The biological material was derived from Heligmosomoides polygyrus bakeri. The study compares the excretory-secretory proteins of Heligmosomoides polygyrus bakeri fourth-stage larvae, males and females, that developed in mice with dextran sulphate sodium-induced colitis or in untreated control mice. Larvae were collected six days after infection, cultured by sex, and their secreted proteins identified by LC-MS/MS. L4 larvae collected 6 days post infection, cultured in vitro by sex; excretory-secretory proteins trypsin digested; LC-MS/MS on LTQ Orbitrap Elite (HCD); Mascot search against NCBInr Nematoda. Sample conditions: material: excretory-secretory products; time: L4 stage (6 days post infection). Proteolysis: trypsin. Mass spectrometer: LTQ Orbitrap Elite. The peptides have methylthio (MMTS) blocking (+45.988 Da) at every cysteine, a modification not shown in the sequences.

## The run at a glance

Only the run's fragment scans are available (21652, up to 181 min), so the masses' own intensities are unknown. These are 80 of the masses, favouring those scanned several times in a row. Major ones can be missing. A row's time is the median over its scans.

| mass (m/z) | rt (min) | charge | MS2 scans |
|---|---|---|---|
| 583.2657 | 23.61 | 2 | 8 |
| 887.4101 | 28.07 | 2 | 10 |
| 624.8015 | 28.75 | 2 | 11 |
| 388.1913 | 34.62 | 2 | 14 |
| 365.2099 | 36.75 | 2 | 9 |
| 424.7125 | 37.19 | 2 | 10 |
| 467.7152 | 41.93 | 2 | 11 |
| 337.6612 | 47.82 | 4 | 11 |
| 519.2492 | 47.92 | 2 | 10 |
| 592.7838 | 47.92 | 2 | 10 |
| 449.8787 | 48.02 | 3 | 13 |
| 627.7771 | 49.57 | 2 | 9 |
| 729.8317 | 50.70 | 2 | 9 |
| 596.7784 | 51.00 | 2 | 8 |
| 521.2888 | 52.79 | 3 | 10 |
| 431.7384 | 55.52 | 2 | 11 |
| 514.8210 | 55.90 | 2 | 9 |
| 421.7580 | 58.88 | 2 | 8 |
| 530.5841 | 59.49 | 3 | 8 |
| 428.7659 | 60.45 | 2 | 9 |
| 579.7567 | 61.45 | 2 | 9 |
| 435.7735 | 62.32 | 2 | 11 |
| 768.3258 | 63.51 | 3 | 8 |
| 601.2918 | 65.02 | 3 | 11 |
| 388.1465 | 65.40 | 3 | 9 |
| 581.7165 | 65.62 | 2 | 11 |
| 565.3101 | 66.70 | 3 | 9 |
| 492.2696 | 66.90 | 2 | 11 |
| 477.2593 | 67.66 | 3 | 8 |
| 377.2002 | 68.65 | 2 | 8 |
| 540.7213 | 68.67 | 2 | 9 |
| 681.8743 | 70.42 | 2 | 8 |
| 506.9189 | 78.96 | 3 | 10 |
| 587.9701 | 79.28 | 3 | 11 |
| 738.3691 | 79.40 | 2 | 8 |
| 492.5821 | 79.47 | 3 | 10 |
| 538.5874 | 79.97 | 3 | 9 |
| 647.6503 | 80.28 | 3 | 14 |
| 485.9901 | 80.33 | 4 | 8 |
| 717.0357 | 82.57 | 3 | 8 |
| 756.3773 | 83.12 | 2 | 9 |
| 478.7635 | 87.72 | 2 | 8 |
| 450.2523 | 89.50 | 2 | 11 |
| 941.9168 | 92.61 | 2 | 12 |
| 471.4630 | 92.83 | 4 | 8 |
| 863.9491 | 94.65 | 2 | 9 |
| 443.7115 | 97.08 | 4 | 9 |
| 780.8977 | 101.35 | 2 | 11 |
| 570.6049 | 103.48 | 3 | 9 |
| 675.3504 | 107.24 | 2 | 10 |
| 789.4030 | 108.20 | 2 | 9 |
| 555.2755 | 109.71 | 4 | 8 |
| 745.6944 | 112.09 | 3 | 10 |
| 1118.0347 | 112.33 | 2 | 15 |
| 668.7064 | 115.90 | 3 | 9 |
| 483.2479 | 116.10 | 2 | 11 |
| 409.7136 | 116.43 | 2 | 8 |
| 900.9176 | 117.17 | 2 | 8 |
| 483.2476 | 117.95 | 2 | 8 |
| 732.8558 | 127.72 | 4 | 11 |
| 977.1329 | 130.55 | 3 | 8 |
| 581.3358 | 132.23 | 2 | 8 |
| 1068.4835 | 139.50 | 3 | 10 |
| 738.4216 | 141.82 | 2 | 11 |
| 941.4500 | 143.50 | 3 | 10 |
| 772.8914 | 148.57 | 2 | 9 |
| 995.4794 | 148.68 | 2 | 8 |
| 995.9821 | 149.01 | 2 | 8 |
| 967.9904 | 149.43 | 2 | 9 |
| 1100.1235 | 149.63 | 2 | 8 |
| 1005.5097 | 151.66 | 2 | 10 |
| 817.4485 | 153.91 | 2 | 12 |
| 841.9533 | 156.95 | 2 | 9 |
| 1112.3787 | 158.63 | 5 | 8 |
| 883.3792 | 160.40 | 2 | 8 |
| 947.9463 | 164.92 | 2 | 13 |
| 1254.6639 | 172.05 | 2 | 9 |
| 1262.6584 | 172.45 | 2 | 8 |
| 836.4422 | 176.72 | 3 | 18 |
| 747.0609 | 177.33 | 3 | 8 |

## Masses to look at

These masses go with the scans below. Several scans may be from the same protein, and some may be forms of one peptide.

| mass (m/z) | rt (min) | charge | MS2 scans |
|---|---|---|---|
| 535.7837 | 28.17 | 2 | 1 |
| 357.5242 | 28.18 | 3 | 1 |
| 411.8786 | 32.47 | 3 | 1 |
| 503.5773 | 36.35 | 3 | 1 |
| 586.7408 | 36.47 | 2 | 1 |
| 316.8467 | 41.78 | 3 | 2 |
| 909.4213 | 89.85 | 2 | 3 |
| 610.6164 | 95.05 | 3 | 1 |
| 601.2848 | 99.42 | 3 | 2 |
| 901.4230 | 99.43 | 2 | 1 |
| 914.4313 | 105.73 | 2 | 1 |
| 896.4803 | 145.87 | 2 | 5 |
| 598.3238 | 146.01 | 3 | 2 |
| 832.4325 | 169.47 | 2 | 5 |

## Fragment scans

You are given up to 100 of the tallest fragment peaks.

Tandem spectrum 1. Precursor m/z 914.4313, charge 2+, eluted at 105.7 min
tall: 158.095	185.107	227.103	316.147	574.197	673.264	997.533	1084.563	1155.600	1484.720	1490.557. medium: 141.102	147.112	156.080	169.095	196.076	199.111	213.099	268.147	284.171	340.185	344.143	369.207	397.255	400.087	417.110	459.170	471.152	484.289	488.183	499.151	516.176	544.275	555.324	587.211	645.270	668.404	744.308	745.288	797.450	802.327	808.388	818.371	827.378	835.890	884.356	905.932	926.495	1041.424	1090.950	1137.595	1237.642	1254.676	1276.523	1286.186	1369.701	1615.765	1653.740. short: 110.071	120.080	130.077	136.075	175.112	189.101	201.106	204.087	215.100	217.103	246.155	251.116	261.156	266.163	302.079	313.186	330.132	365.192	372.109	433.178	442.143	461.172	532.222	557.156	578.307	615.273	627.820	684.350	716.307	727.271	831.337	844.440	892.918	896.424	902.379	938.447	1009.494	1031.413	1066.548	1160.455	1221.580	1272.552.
Proposed peptide: (+26)-WMDDVASAEEIASLHK, fair, 65%
Fragment assignments:
y11 1155.60
y10 1084.56
b4 574.20
a1 185.11
y14 1484.72
y9 997.53
a2 316.15
b5 673.26
y8 926.50
b2 344.14
y2 284.17
y5 555.32
y15 1615.77
y4 484.29
y12 1254.68
a5 645.27
y7 797.45
y6 668.40
y13 1369.70
b3 459.17
b6 744.31
b1 213.10
y11-H2O 1137.60
y3 397.26
y1 147.11
y12-NH3 1237.64
b8-H2O 884.36
y15++ 808.39
y11++ 578.31
immonium H 110.07
internal DDV 330.13
y10-H2O 1066.55
y2-H2O 266.16
b7 831.34
internal MDDV 461.17
b10 1160.46
internal DV 215.10
b8 902.38
a6 716.31
b9 1031.41

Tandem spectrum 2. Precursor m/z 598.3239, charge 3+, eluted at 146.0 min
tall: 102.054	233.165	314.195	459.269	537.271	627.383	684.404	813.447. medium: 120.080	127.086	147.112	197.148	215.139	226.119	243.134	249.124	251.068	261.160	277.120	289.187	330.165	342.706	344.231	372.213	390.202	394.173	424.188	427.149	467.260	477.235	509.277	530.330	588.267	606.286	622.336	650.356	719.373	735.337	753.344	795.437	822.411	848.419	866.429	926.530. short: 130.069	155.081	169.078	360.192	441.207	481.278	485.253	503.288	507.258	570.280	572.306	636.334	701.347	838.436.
Proposed peptide: IFEFLSEIEGPAGLAAK isolated at M+1, firm, 99%
Fragment assignments:
y8 684.40
y9 813.45
y7 627.38
y7++ 314.20
a2 233.17
b4 537.27
immonium E 102.05
b3 390.20
b2 261.16
y6 530.33
y8++ 342.71
internal FE 277.12
internal FEF 424.19
b7 866.43
y9-H2O 795.44
y3 289.19
b7-H2O 848.42
immonium F 120.08
b5 650.36
b6-H2O 719.37
y10 926.53
internal EI 243.13
a4 509.28
internal EI-CO 215.14
y1 147.11
internal EFLS 477.24
internal LSE 330.17
internal GP-CO 127.09
internal GPA 226.12
internal FE-CO 249.12
internal GP 155.08
a7 838.44
internal PAGLAA 481.28

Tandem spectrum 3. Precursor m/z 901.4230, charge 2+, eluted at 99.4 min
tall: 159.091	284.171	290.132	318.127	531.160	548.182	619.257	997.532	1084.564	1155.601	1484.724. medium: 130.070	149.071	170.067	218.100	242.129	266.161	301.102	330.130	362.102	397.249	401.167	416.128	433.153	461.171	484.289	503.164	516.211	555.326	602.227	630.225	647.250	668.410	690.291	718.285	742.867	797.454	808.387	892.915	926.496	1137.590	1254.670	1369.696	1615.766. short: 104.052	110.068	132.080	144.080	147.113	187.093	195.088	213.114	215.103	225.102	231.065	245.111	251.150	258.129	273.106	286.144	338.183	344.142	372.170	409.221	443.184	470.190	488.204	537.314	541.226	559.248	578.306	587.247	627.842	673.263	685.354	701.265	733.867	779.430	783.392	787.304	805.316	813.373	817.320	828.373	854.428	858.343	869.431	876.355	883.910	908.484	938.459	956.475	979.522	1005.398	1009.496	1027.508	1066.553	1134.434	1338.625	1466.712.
Proposed peptide: WMDDVASAEEIASLHK, firm, 99%
Fragment assignments:
y11 1155.60
y10 1084.56
a2 290.13
immonium W 159.09
y14 1484.72
b4 548.18
y2 284.17
y9 997.53
b2 318.13
a5 619.26
precursor-NH3++ 892.92
y8 926.50
y5 555.33
y4 484.29
b5 647.25
y12 1254.67
internal DDV 330.13
internal MDD 362.10
y7 797.45
y13 1369.70
b3 433.15
internal MDDV 461.17
y6 668.41
y14++ 742.87
y15++ 808.39
internal DDVA 401.17
b6 718.29
y11-H2O 1137.59
y15 1615.77
y2-H2O 266.16
a6 690.29
y1 147.11
y10-H2O 1066.55
y14-H2O 1466.71
b7 805.32
b7-H2O 787.30
y11++ 578.31
y8-H2O 908.48
y12++ 627.84
y13++ 685.35
b10 1134.43
b8 876.36
internal DV 215.10
b9 1005.40
internal ASLH 409.22
internal SLH 338.18
y9-H2O 979.52
b8-H2O 858.34
internal LH 251.15
y14-H2O++ 733.87
y5-H2O 537.31
immonium M 104.05
b15++ 828.37

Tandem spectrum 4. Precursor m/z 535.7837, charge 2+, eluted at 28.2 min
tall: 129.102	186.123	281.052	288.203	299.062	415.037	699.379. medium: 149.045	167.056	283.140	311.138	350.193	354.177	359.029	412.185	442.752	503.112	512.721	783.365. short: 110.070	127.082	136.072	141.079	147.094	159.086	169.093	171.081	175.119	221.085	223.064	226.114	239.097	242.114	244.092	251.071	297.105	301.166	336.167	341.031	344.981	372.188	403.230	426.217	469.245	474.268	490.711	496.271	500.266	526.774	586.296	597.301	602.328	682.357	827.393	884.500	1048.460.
Proposed peptide: ADGKPQADIR, firm, 99%
Fragment assignments:
y6 699.38
y2 288.20
internal GK 186.12
y8++ 442.75
y6++ 350.19
b8 783.37
b4-H2O 354.18
internal PQAD 412.19
y9++ 500.27
y1 175.12
precursor-H2O++ 526.77
y5 602.33
b4 372.19
b6 597.30
y8 884.50
y4 474.27
y6-NH3 682.36
b3 244.09
b5 469.25
y3 403.23

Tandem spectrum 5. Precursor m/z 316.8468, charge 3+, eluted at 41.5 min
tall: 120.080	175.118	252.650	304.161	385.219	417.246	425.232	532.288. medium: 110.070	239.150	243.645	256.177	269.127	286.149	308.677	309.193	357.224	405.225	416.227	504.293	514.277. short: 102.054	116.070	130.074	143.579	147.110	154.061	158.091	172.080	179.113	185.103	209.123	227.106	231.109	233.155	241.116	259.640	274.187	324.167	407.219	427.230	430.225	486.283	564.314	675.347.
Proposed peptide: VREFIER, firm, 99%
Fragment assignments:
y2 304.16
b4 532.29
y3 417.25
y6++ 425.23
b3 385.22
b2-NH3++ 120.08
y1 175.12
a4 504.29
y2-H2O 286.15
b2-NH3 239.15
y6-H2O++ 416.23
a3 357.22
b2 256.18
b4-H2O 514.28
immonium E 102.05
y4 564.31
y5-H2O 675.35
y1-NH3 158.09
y2-H2O++ 143.58

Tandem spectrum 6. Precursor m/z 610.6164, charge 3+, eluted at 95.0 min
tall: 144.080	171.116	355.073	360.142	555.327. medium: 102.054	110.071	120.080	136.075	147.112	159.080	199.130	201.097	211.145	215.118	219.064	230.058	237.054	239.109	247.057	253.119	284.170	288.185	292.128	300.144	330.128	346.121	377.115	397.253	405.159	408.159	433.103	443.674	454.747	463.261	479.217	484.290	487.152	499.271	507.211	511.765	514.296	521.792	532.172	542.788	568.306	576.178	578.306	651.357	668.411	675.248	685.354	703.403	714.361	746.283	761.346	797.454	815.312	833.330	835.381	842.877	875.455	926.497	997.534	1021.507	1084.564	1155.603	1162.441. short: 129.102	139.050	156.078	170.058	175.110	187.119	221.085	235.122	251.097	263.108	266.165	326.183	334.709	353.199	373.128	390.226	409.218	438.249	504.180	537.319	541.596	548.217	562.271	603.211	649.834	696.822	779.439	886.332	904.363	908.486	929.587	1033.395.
Relative to scan 3, the neutral mass is about 28.00 Da heavier. The peaks in common include that scan's y6, y7, y8, y9, y10, y11, y11++ and y13++. Moved by the same mass: scan 3's b2 to 346.12, b4 to 576.18, b5 to 675.25, b6 to 746.28, b9 to 1033.40.
Proposed peptide: (fo)-WMDDVASAEEIASLHK, good, 90%
Fragment assignments:
y5 555.33
y7 797.45
y6 668.41
y10 1084.56
y2 284.17
y8 926.50
y11 1155.60
y11++ 578.31
y4 484.29
y3++ 199.13
b5 675.25
y13++ 685.35
immonium E 102.05
b7-H2O 815.31
y9 997.53
immonium H 110.07
b6 746.28
y10++ 542.79
b4 576.18
y1 147.11
y8-H2O++ 454.75
b2 346.12
y3 397.25
b10 1162.44
y9++ 499.27
b9 1033.40
y8-H2O 908.49
y7-H2O++ 390.23
y6++ 334.71
internal ASLH 409.22
y7-H2O 779.44
y5-H2O 537.32
y1-H2O 129.10

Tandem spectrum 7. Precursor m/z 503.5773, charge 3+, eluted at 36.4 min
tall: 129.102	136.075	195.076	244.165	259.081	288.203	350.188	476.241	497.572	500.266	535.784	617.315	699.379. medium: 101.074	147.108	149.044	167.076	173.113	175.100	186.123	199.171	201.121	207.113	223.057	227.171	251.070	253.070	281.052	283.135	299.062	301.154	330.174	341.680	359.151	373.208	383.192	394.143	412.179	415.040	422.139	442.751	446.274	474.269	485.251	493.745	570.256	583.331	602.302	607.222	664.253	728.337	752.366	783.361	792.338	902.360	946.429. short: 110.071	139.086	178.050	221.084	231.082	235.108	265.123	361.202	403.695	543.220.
Against scan 4, the neutral mass is about 438.16 Da heavier. Recurring here: that scan's y2, y4, y6, y8++ and y9++.
Proposed peptide: QM(ox)YADGKPQADIR, firm, 99%
Fragment assignments:
y6 699.38
y2 288.20
y11++ 617.32
precursor-H2O+++ 497.57
y10++ 535.78
immonium Y 136.08
y9++ 500.27
y8++ 442.75
internal GK 186.12
b3-NH3 422.14
y4 474.27
b5-H2O 607.22
internal YA-CO 207.11
y6-NH3++ 341.68
b7-H2O 792.34
internal YA 235.11

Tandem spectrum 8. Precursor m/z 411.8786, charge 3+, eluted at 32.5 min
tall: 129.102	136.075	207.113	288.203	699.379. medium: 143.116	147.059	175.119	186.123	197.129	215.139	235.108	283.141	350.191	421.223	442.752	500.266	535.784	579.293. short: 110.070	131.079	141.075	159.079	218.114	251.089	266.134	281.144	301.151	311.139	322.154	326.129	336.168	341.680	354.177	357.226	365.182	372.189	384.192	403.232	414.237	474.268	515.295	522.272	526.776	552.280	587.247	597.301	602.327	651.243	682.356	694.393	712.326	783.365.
Relative to scan 4, the neutral mass is about 163.06 Da heavier. Recurring here: that scan's y2, y3, y4, y5, y6, y6++, y8++ and y9++.
Proposed peptide: YADGKPQADIR, firm, 99%
Fragment assignments:
immonium Y 136.08
y6 699.38
y2 288.20
a2 207.11
y10++ 535.78
internal GK 186.12
y6++ 350.19
y9++ 500.27
y8++ 442.75
b2 235.11
y1 175.12
y7++ 414.24
internal DGK 301.15
y5 602.33
y4 474.27
y3 403.23
y6-NH3 682.36
y10-H2O++ 526.78
internal ADGK 372.19
y6-NH3++ 341.68

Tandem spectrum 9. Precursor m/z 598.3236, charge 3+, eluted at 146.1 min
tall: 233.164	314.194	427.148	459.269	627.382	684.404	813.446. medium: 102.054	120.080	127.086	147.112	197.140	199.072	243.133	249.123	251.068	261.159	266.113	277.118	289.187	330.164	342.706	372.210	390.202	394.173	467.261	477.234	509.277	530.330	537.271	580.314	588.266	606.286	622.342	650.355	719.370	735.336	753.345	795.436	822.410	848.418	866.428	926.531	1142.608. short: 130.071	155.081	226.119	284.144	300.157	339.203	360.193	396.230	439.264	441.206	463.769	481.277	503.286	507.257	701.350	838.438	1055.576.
Proposed peptide: IFEFLSEIEGPAGLAAK isolated at M+1, firm, 99%
Fragment assignments:
y8 684.40
y9 813.45
y7 627.38
y7++ 314.19
a2 233.16
b2 261.16
immonium E 102.05
b3 390.20
b4 537.27
y8++ 342.71
y6 530.33
internal FE 277.12
y9-H2O 795.44
b7 866.43
b7-H2O 848.42
y3 289.19
immonium F 120.08
b6-H2O 719.37
y10 926.53
b5 650.36
internal EI 243.13
a4 509.28
y1 147.11
y12 1142.61
internal EFLS 477.23
internal FE-CO 249.12
internal GP-CO 127.09
internal LSE 330.16
internal GP 155.08
internal PAGLAA 481.28
internal GPA 226.12
y11 1055.58
a7 838.44
internal PAGL 339.20
y10++ 463.77
internal IEG 300.16

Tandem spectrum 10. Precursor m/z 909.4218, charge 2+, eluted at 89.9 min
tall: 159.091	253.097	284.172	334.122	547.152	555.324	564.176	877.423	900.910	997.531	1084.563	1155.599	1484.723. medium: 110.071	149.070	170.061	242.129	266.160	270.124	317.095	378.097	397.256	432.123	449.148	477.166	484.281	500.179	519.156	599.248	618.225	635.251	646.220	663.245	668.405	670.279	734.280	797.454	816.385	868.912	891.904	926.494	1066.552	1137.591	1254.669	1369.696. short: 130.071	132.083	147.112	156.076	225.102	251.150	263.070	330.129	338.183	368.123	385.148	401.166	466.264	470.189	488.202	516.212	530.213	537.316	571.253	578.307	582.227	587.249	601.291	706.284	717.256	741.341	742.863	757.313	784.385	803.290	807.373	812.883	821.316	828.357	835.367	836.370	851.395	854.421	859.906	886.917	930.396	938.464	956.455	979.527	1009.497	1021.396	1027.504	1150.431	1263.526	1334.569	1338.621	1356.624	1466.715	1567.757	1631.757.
Relative to scan 3, this peptide measures about 16.00 Da heavier. Shared peaks include that scan's y9, y10, y11, y11++, y12, y13, y14 and y14++. Shifted by that mass: scan 3's b2 to 334.12, b3 to 449.15, b4 to 564.18, b5 to 663.25, b6 to 734.28.
Proposed peptide: WM(ox)DDVASAEEIASLHK, firm, 99%
Fragment assignments:
y11 1155.60
y10 1084.56
precursor-NH3++ 900.91
b2 334.12
y14 1484.72
precursor-CH4SO++ 877.42
immonium W 159.09
b4 564.18
y2 284.17
y9 997.53
y5 555.32
y8 926.49
b5 663.25
y12 1254.67
a5 635.25
y15++ 816.39
y7 797.45
b3 449.15
y13 1369.70
y6 668.41
internal M(ox)DDV 477.17
b6 734.28
internal M(ox)DD 378.10
b2-CH4SO 270.12
y3 397.26
y2-H2O 266.16
b5-CH4SO 599.25
y11-H2O 1137.59
immonium H 110.07
b4-CH4SO 500.18
b6-CH4SO 670.28
y10-H2O 1066.55
a6 706.28
y15-CH4SO++ 784.39
b15++ 836.37
y14++ 742.86
internal DDV 330.13
internal M(ox)D 263.07
y1 147.11
y14-H2O 1466.72
y15 1631.76
b7 821.32
b10 1150.43
internal DDVA 401.17
b3-CH4SO 385.15
y9-H2O 979.53
b8-CH4SO 828.36
b7-CH4SO 757.31
y15-CH4SO 1567.76
b9 1021.40
internal SLH 338.18
internal LH 251.15
b11 1263.53
y15-H2O++ 807.37
b12 1334.57
y5-H2O 537.32
y11++ 578.31

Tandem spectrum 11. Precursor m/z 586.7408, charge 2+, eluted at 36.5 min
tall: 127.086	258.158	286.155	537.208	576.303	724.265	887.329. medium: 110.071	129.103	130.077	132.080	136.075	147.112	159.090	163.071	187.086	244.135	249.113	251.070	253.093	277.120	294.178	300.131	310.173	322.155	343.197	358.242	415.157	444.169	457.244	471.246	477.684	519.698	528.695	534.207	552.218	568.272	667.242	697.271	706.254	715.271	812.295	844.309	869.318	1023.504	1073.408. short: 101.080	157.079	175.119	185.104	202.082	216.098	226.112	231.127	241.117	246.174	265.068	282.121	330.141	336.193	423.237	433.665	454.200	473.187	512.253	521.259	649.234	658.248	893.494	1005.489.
Proposed peptide: VWYGDHDHSG, firm, 99%
Fragment assignments:
y8 887.33
a2 258.16
b2 286.16
y7 724.27
y9++ 537.21
immonium W 159.09
y8++ 444.17
y8-H2O 869.32
y5 552.22
immonium Y 136.08
y3 300.13
y9 1073.41
internal DH 253.09
y7-H2O 706.25
immonium H 110.07
y2 163.07
y5-H2O 534.21
y4 415.16
y6 667.24
y6-H2O 649.23
y3-H2O 282.12

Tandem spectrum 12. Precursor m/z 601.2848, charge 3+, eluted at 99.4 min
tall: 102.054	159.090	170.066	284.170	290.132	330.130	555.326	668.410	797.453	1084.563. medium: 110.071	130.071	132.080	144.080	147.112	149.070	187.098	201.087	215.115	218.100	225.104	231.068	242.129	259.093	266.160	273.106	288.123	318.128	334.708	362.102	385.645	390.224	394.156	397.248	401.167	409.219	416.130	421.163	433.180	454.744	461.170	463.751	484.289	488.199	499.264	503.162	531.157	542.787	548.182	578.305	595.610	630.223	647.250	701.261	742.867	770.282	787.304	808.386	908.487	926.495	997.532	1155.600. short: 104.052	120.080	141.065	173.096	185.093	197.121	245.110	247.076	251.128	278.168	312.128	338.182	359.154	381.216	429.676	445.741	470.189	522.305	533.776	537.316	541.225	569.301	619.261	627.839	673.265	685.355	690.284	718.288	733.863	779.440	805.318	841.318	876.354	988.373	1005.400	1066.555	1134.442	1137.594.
The same neutral mass as scan 3, in a different charge state and at about the same time. Shared peaks include that scan's y9, y10, y11, y11++, y12++, y13++, y14++ and y15++.
Proposed peptide: WMDDVASAEEIASLHK, firm, 99%
Fragment assignments:
immonium W 159.09
y5 555.33
y2 284.17
a2 290.13
y7 797.45
y6 668.41
internal DDV 330.13
y10 1084.56
immonium E 102.05
y4 484.29
y8 926.50
y11 1155.60
internal MDD 362.10
y9 997.53
y11++ 578.31
internal AE 201.09
internal DDVA 401.17
y8-H2O++ 454.74
y1 147.11
y10++ 542.79
y14++ 742.87
y7-H2O++ 390.22
y2-H2O 266.16
immonium H 110.07
internal EE 259.09
b2 318.13
b7-H2O 787.30
y6++ 334.71
b4 548.18
b5 647.25
y15++ 808.39
internal MDDV 461.17
internal ASLH 409.22
y8++ 463.75
y8-H2O 908.49
precursor-NH3+++ 595.61
y7-H2O 779.44
y12++ 627.84
y5-H2O 537.32
b6 718.29
internal SLH 338.18
internal ASAE 359.15
y10-H2O 1066.56
internal MD 247.08
immonium M 104.05
y11-H2O 1137.59
y11-H2O++ 569.30
b10 1134.44
y5++ 278.17
y13++ 685.36
y10-H2O++ 533.78
b9 1005.40
b7 805.32
b8 876.35
y14-H2O++ 733.86

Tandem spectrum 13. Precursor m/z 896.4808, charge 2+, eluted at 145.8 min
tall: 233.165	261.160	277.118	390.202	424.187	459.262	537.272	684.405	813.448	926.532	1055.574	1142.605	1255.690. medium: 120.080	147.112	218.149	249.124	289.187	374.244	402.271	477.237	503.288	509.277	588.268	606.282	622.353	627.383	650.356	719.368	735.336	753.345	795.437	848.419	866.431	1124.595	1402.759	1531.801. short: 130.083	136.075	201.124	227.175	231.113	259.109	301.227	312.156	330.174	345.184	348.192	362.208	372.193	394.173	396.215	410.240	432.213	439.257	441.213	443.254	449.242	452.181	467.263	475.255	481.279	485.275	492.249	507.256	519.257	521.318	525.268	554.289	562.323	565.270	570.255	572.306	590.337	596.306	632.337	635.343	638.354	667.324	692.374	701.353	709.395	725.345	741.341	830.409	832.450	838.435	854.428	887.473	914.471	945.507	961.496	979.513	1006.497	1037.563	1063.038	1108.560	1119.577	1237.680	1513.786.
Proposed peptide: IFEFLSEIEGPAGLAAK, firm, 99%
Fragment assignments:
y12 1142.61
b3 390.20
b2 261.16
y8 684.41
y9 813.45
a2 233.17
b4 537.27
y10 926.53
internal FE 277.12
y13 1255.69
internal FEF 424.19
y11 1055.57
y7 627.38
y3 289.19
y14 1402.76
a4 509.28
immonium F 120.08
y2 218.15
y15 1531.80
b5 650.36
b7-H2O 848.42
internal FE-CO 249.12
b7 866.43
y1 147.11
internal EFLS 477.24
y9-H2O 795.44
y12-H2O 1124.60
y4 402.27
b3-H2O 372.19
y11-H2O 1037.56
b8 979.51
a3 362.21
a7 838.44
internal FLS 348.19
precursor-H2O++ 887.47
internal LSEI 443.25
y13-H2O 1237.68
internal PAGLA 410.24
b9 1108.56
b8-H2O 961.50
y15-H2O 1513.79
y2-NH3 201.12
internal FE-H2O 259.11
b4-H2O 519.26
internal PAGLAA 481.28

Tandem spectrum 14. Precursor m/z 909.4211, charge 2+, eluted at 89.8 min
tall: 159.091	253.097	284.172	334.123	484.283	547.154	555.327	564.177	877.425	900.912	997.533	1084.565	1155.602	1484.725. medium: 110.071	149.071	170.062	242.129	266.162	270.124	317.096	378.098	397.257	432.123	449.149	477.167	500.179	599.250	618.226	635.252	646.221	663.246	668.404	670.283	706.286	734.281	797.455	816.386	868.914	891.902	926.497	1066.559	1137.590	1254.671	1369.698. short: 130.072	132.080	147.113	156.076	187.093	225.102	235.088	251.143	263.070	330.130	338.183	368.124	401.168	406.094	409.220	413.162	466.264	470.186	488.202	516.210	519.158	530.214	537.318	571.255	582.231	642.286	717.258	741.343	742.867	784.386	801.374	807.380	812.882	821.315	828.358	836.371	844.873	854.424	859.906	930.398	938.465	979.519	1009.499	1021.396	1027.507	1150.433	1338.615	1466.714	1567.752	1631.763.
Same precursor as scan 10 and at about the same time. Recurring here: that scan's y10, y11, y12, y13, y14, y14++, y15 and y15++.
Proposed peptide: WM(ox)DDVASAEEIASLHK, firm, 99%
Fragment assignments:
y11 1155.60
y10 1084.57
y14 1484.73
precursor-NH3++ 900.91
b2 334.12
immonium W 159.09
precursor-CH4SO++ 877.43
b4 564.18
y2 284.17
y9 997.53
y5 555.33
y8 926.50
b5 663.25
a5 635.25
y12 1254.67
y15++ 816.39
b3 449.15
y7 797.46
y6 668.40
y13 1369.70
internal M(ox)DDV 477.17
internal M(ox)DD 378.10
b6 734.28
y3 397.26
b2-CH4SO 270.12
b5-CH4SO 599.25
y11-H2O 1137.59
y2-H2O 266.16
b6-CH4SO 670.28
immonium H 110.07
b4-CH4SO 500.18
a6 706.29
y10-H2O 1066.56
y14-H2O 1466.71
internal DDV 330.13
y15-CH4SO++ 784.39
y15 1631.76
b15++ 836.37
internal M(ox)D 263.07
y14++ 742.87
y1 147.11
b7 821.32
y15-H2O++ 807.38
b10 1150.43
internal DDVA 401.17
b9 1021.40
y15-CH4SO 1567.75
y5-H2O 537.32
internal ASLH 409.22
b8-CH4SO 828.36
internal SLH 338.18
y9-H2O 979.52

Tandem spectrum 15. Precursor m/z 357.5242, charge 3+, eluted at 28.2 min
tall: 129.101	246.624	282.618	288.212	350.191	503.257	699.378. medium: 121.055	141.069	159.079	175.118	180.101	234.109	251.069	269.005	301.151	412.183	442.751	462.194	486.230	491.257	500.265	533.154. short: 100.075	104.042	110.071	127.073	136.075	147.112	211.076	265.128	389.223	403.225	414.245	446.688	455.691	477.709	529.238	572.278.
The same neutral mass as scan 4, at another charge and at about the same time. Shared peaks include that scan's y1, y3, y6, y6++, y8++ and y9++.
Proposed peptide: ADGKPQADIR, firm, 99%
Fragment assignments:
y6 699.38
y6++ 350.19
y9++ 500.27
y1 175.12
y8++ 442.75
a2 159.08
internal PQAD 412.18
internal DGK 301.15
y9-H2O++ 491.26
y3 403.23
y7++ 414.25

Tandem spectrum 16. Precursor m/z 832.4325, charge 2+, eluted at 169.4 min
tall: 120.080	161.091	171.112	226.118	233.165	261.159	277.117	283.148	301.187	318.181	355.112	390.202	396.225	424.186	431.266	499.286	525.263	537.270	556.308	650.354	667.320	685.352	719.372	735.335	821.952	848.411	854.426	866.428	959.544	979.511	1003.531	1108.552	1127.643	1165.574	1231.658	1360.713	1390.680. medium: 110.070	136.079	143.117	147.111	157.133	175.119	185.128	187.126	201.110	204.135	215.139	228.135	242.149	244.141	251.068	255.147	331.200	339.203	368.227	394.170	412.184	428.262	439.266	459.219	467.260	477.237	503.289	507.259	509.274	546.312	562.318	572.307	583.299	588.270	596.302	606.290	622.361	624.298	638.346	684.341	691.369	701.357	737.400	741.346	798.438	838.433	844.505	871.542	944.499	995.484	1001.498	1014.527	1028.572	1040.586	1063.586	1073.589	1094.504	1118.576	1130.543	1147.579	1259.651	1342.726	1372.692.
Relative to scan 13, the neutral mass is about 128.10 Da lighter. The peaks in common include that scan's b2, b3, b4, b5, b7, b8 and b9. Moved by the same mass: that scan's y3 to 161.09 (y2 here), y7 to 499.29 (y6 here), y8 to 556.31 (y7 here), y9 to 685.35 (y8 here), y10 to 798.44 (y9 here).
Proposed peptide: IFEFLSEIEGPAGLAA, firm, 99%
Fragment assignments:
y2 161.09
b2 261.16
b3 390.20
b10 1165.57
b7 866.43
b4 537.27
a2 233.17
b5 650.35
y7 556.31
immonium F 120.08
b8 979.51
b13 1390.68
b7-H2O 848.41
internal GPA 226.12
b9 1108.55
y6 499.29
internal FE 277.12
internal FEF 424.19
b6-H2O 719.37
y8 685.35
internal GL 171.11
a5 622.36
internal GL-CO 143.12
y9 798.44
internal LA 185.13
internal AGL 242.15
a7 838.43
a4 509.27
internal PAGL 339.20
y4 331.20
internal LA-CO 157.13
internal EFLS 477.24

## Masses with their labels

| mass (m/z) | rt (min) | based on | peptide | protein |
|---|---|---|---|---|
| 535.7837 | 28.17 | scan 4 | ADGKPQADIR | F-BAR domain-containing protein (A0A3P7ZEG5) |
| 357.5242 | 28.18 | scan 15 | ADGKPQADIR | F-BAR domain-containing protein (A0A3P7ZEG5) |
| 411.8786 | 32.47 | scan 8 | YADGKPQADIR | F-BAR domain-containing protein (A0A3P7ZEG5) |
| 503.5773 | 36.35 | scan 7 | QM(ox)YADGKPQADIR | F-BAR domain-containing protein (A0A3P7ZEG5) |
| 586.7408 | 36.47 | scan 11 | VWYGDHDHSG | F-BAR domain-containing protein (A0A3P7ZEG5) |
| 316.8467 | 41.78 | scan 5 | VREFIER | F-BAR domain-containing protein (A0A3P7ZEG5) |
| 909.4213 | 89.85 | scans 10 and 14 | WM(ox)DDVASAEEIASLHK | F-BAR domain-containing protein (A0A3P7ZEG5) |
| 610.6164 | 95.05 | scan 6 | (fo)-WMDDVASAEEIASLHK | F-BAR domain-containing protein (A0A3P7ZEG5) |
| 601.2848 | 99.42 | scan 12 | WMDDVASAEEIASLHK | F-BAR domain-containing protein (A0A3P7ZEG5) |
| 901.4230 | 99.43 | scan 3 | WMDDVASAEEIASLHK | F-BAR domain-containing protein (A0A3P7ZEG5) |
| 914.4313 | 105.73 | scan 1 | (+26)-WMDDVASAEEIASLHK (uncertain) | F-BAR domain-containing protein (A0A3P7ZEG5), if the peptide is right |
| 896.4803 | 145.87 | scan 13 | IFEFLSEIEGPAGLAAK | F-BAR domain-containing protein (A0A3P7ZEG5) |
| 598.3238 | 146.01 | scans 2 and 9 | IFEFLSEIEGPAGLAAK isolated at M+1 | F-BAR domain-containing protein (A0A3P7ZEG5) |
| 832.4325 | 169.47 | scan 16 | IFEFLSEIEGPAGLAA | F-BAR domain-containing protein (A0A3P7ZEG5) |

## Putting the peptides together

- Scans 2, 3, 4, 5, 6, 7, 8, 9, 10, 11, 12, 13, 14, 15 and 16: 8 peptides of F-BAR domain-containing protein (HPBE_LOCUS9834, A0A3P7ZEG5). These scans cover residues 297-309, 312-328, 338-353, 366-372 and 391-400 of its 1629 residues. Scan 1 may belong here too.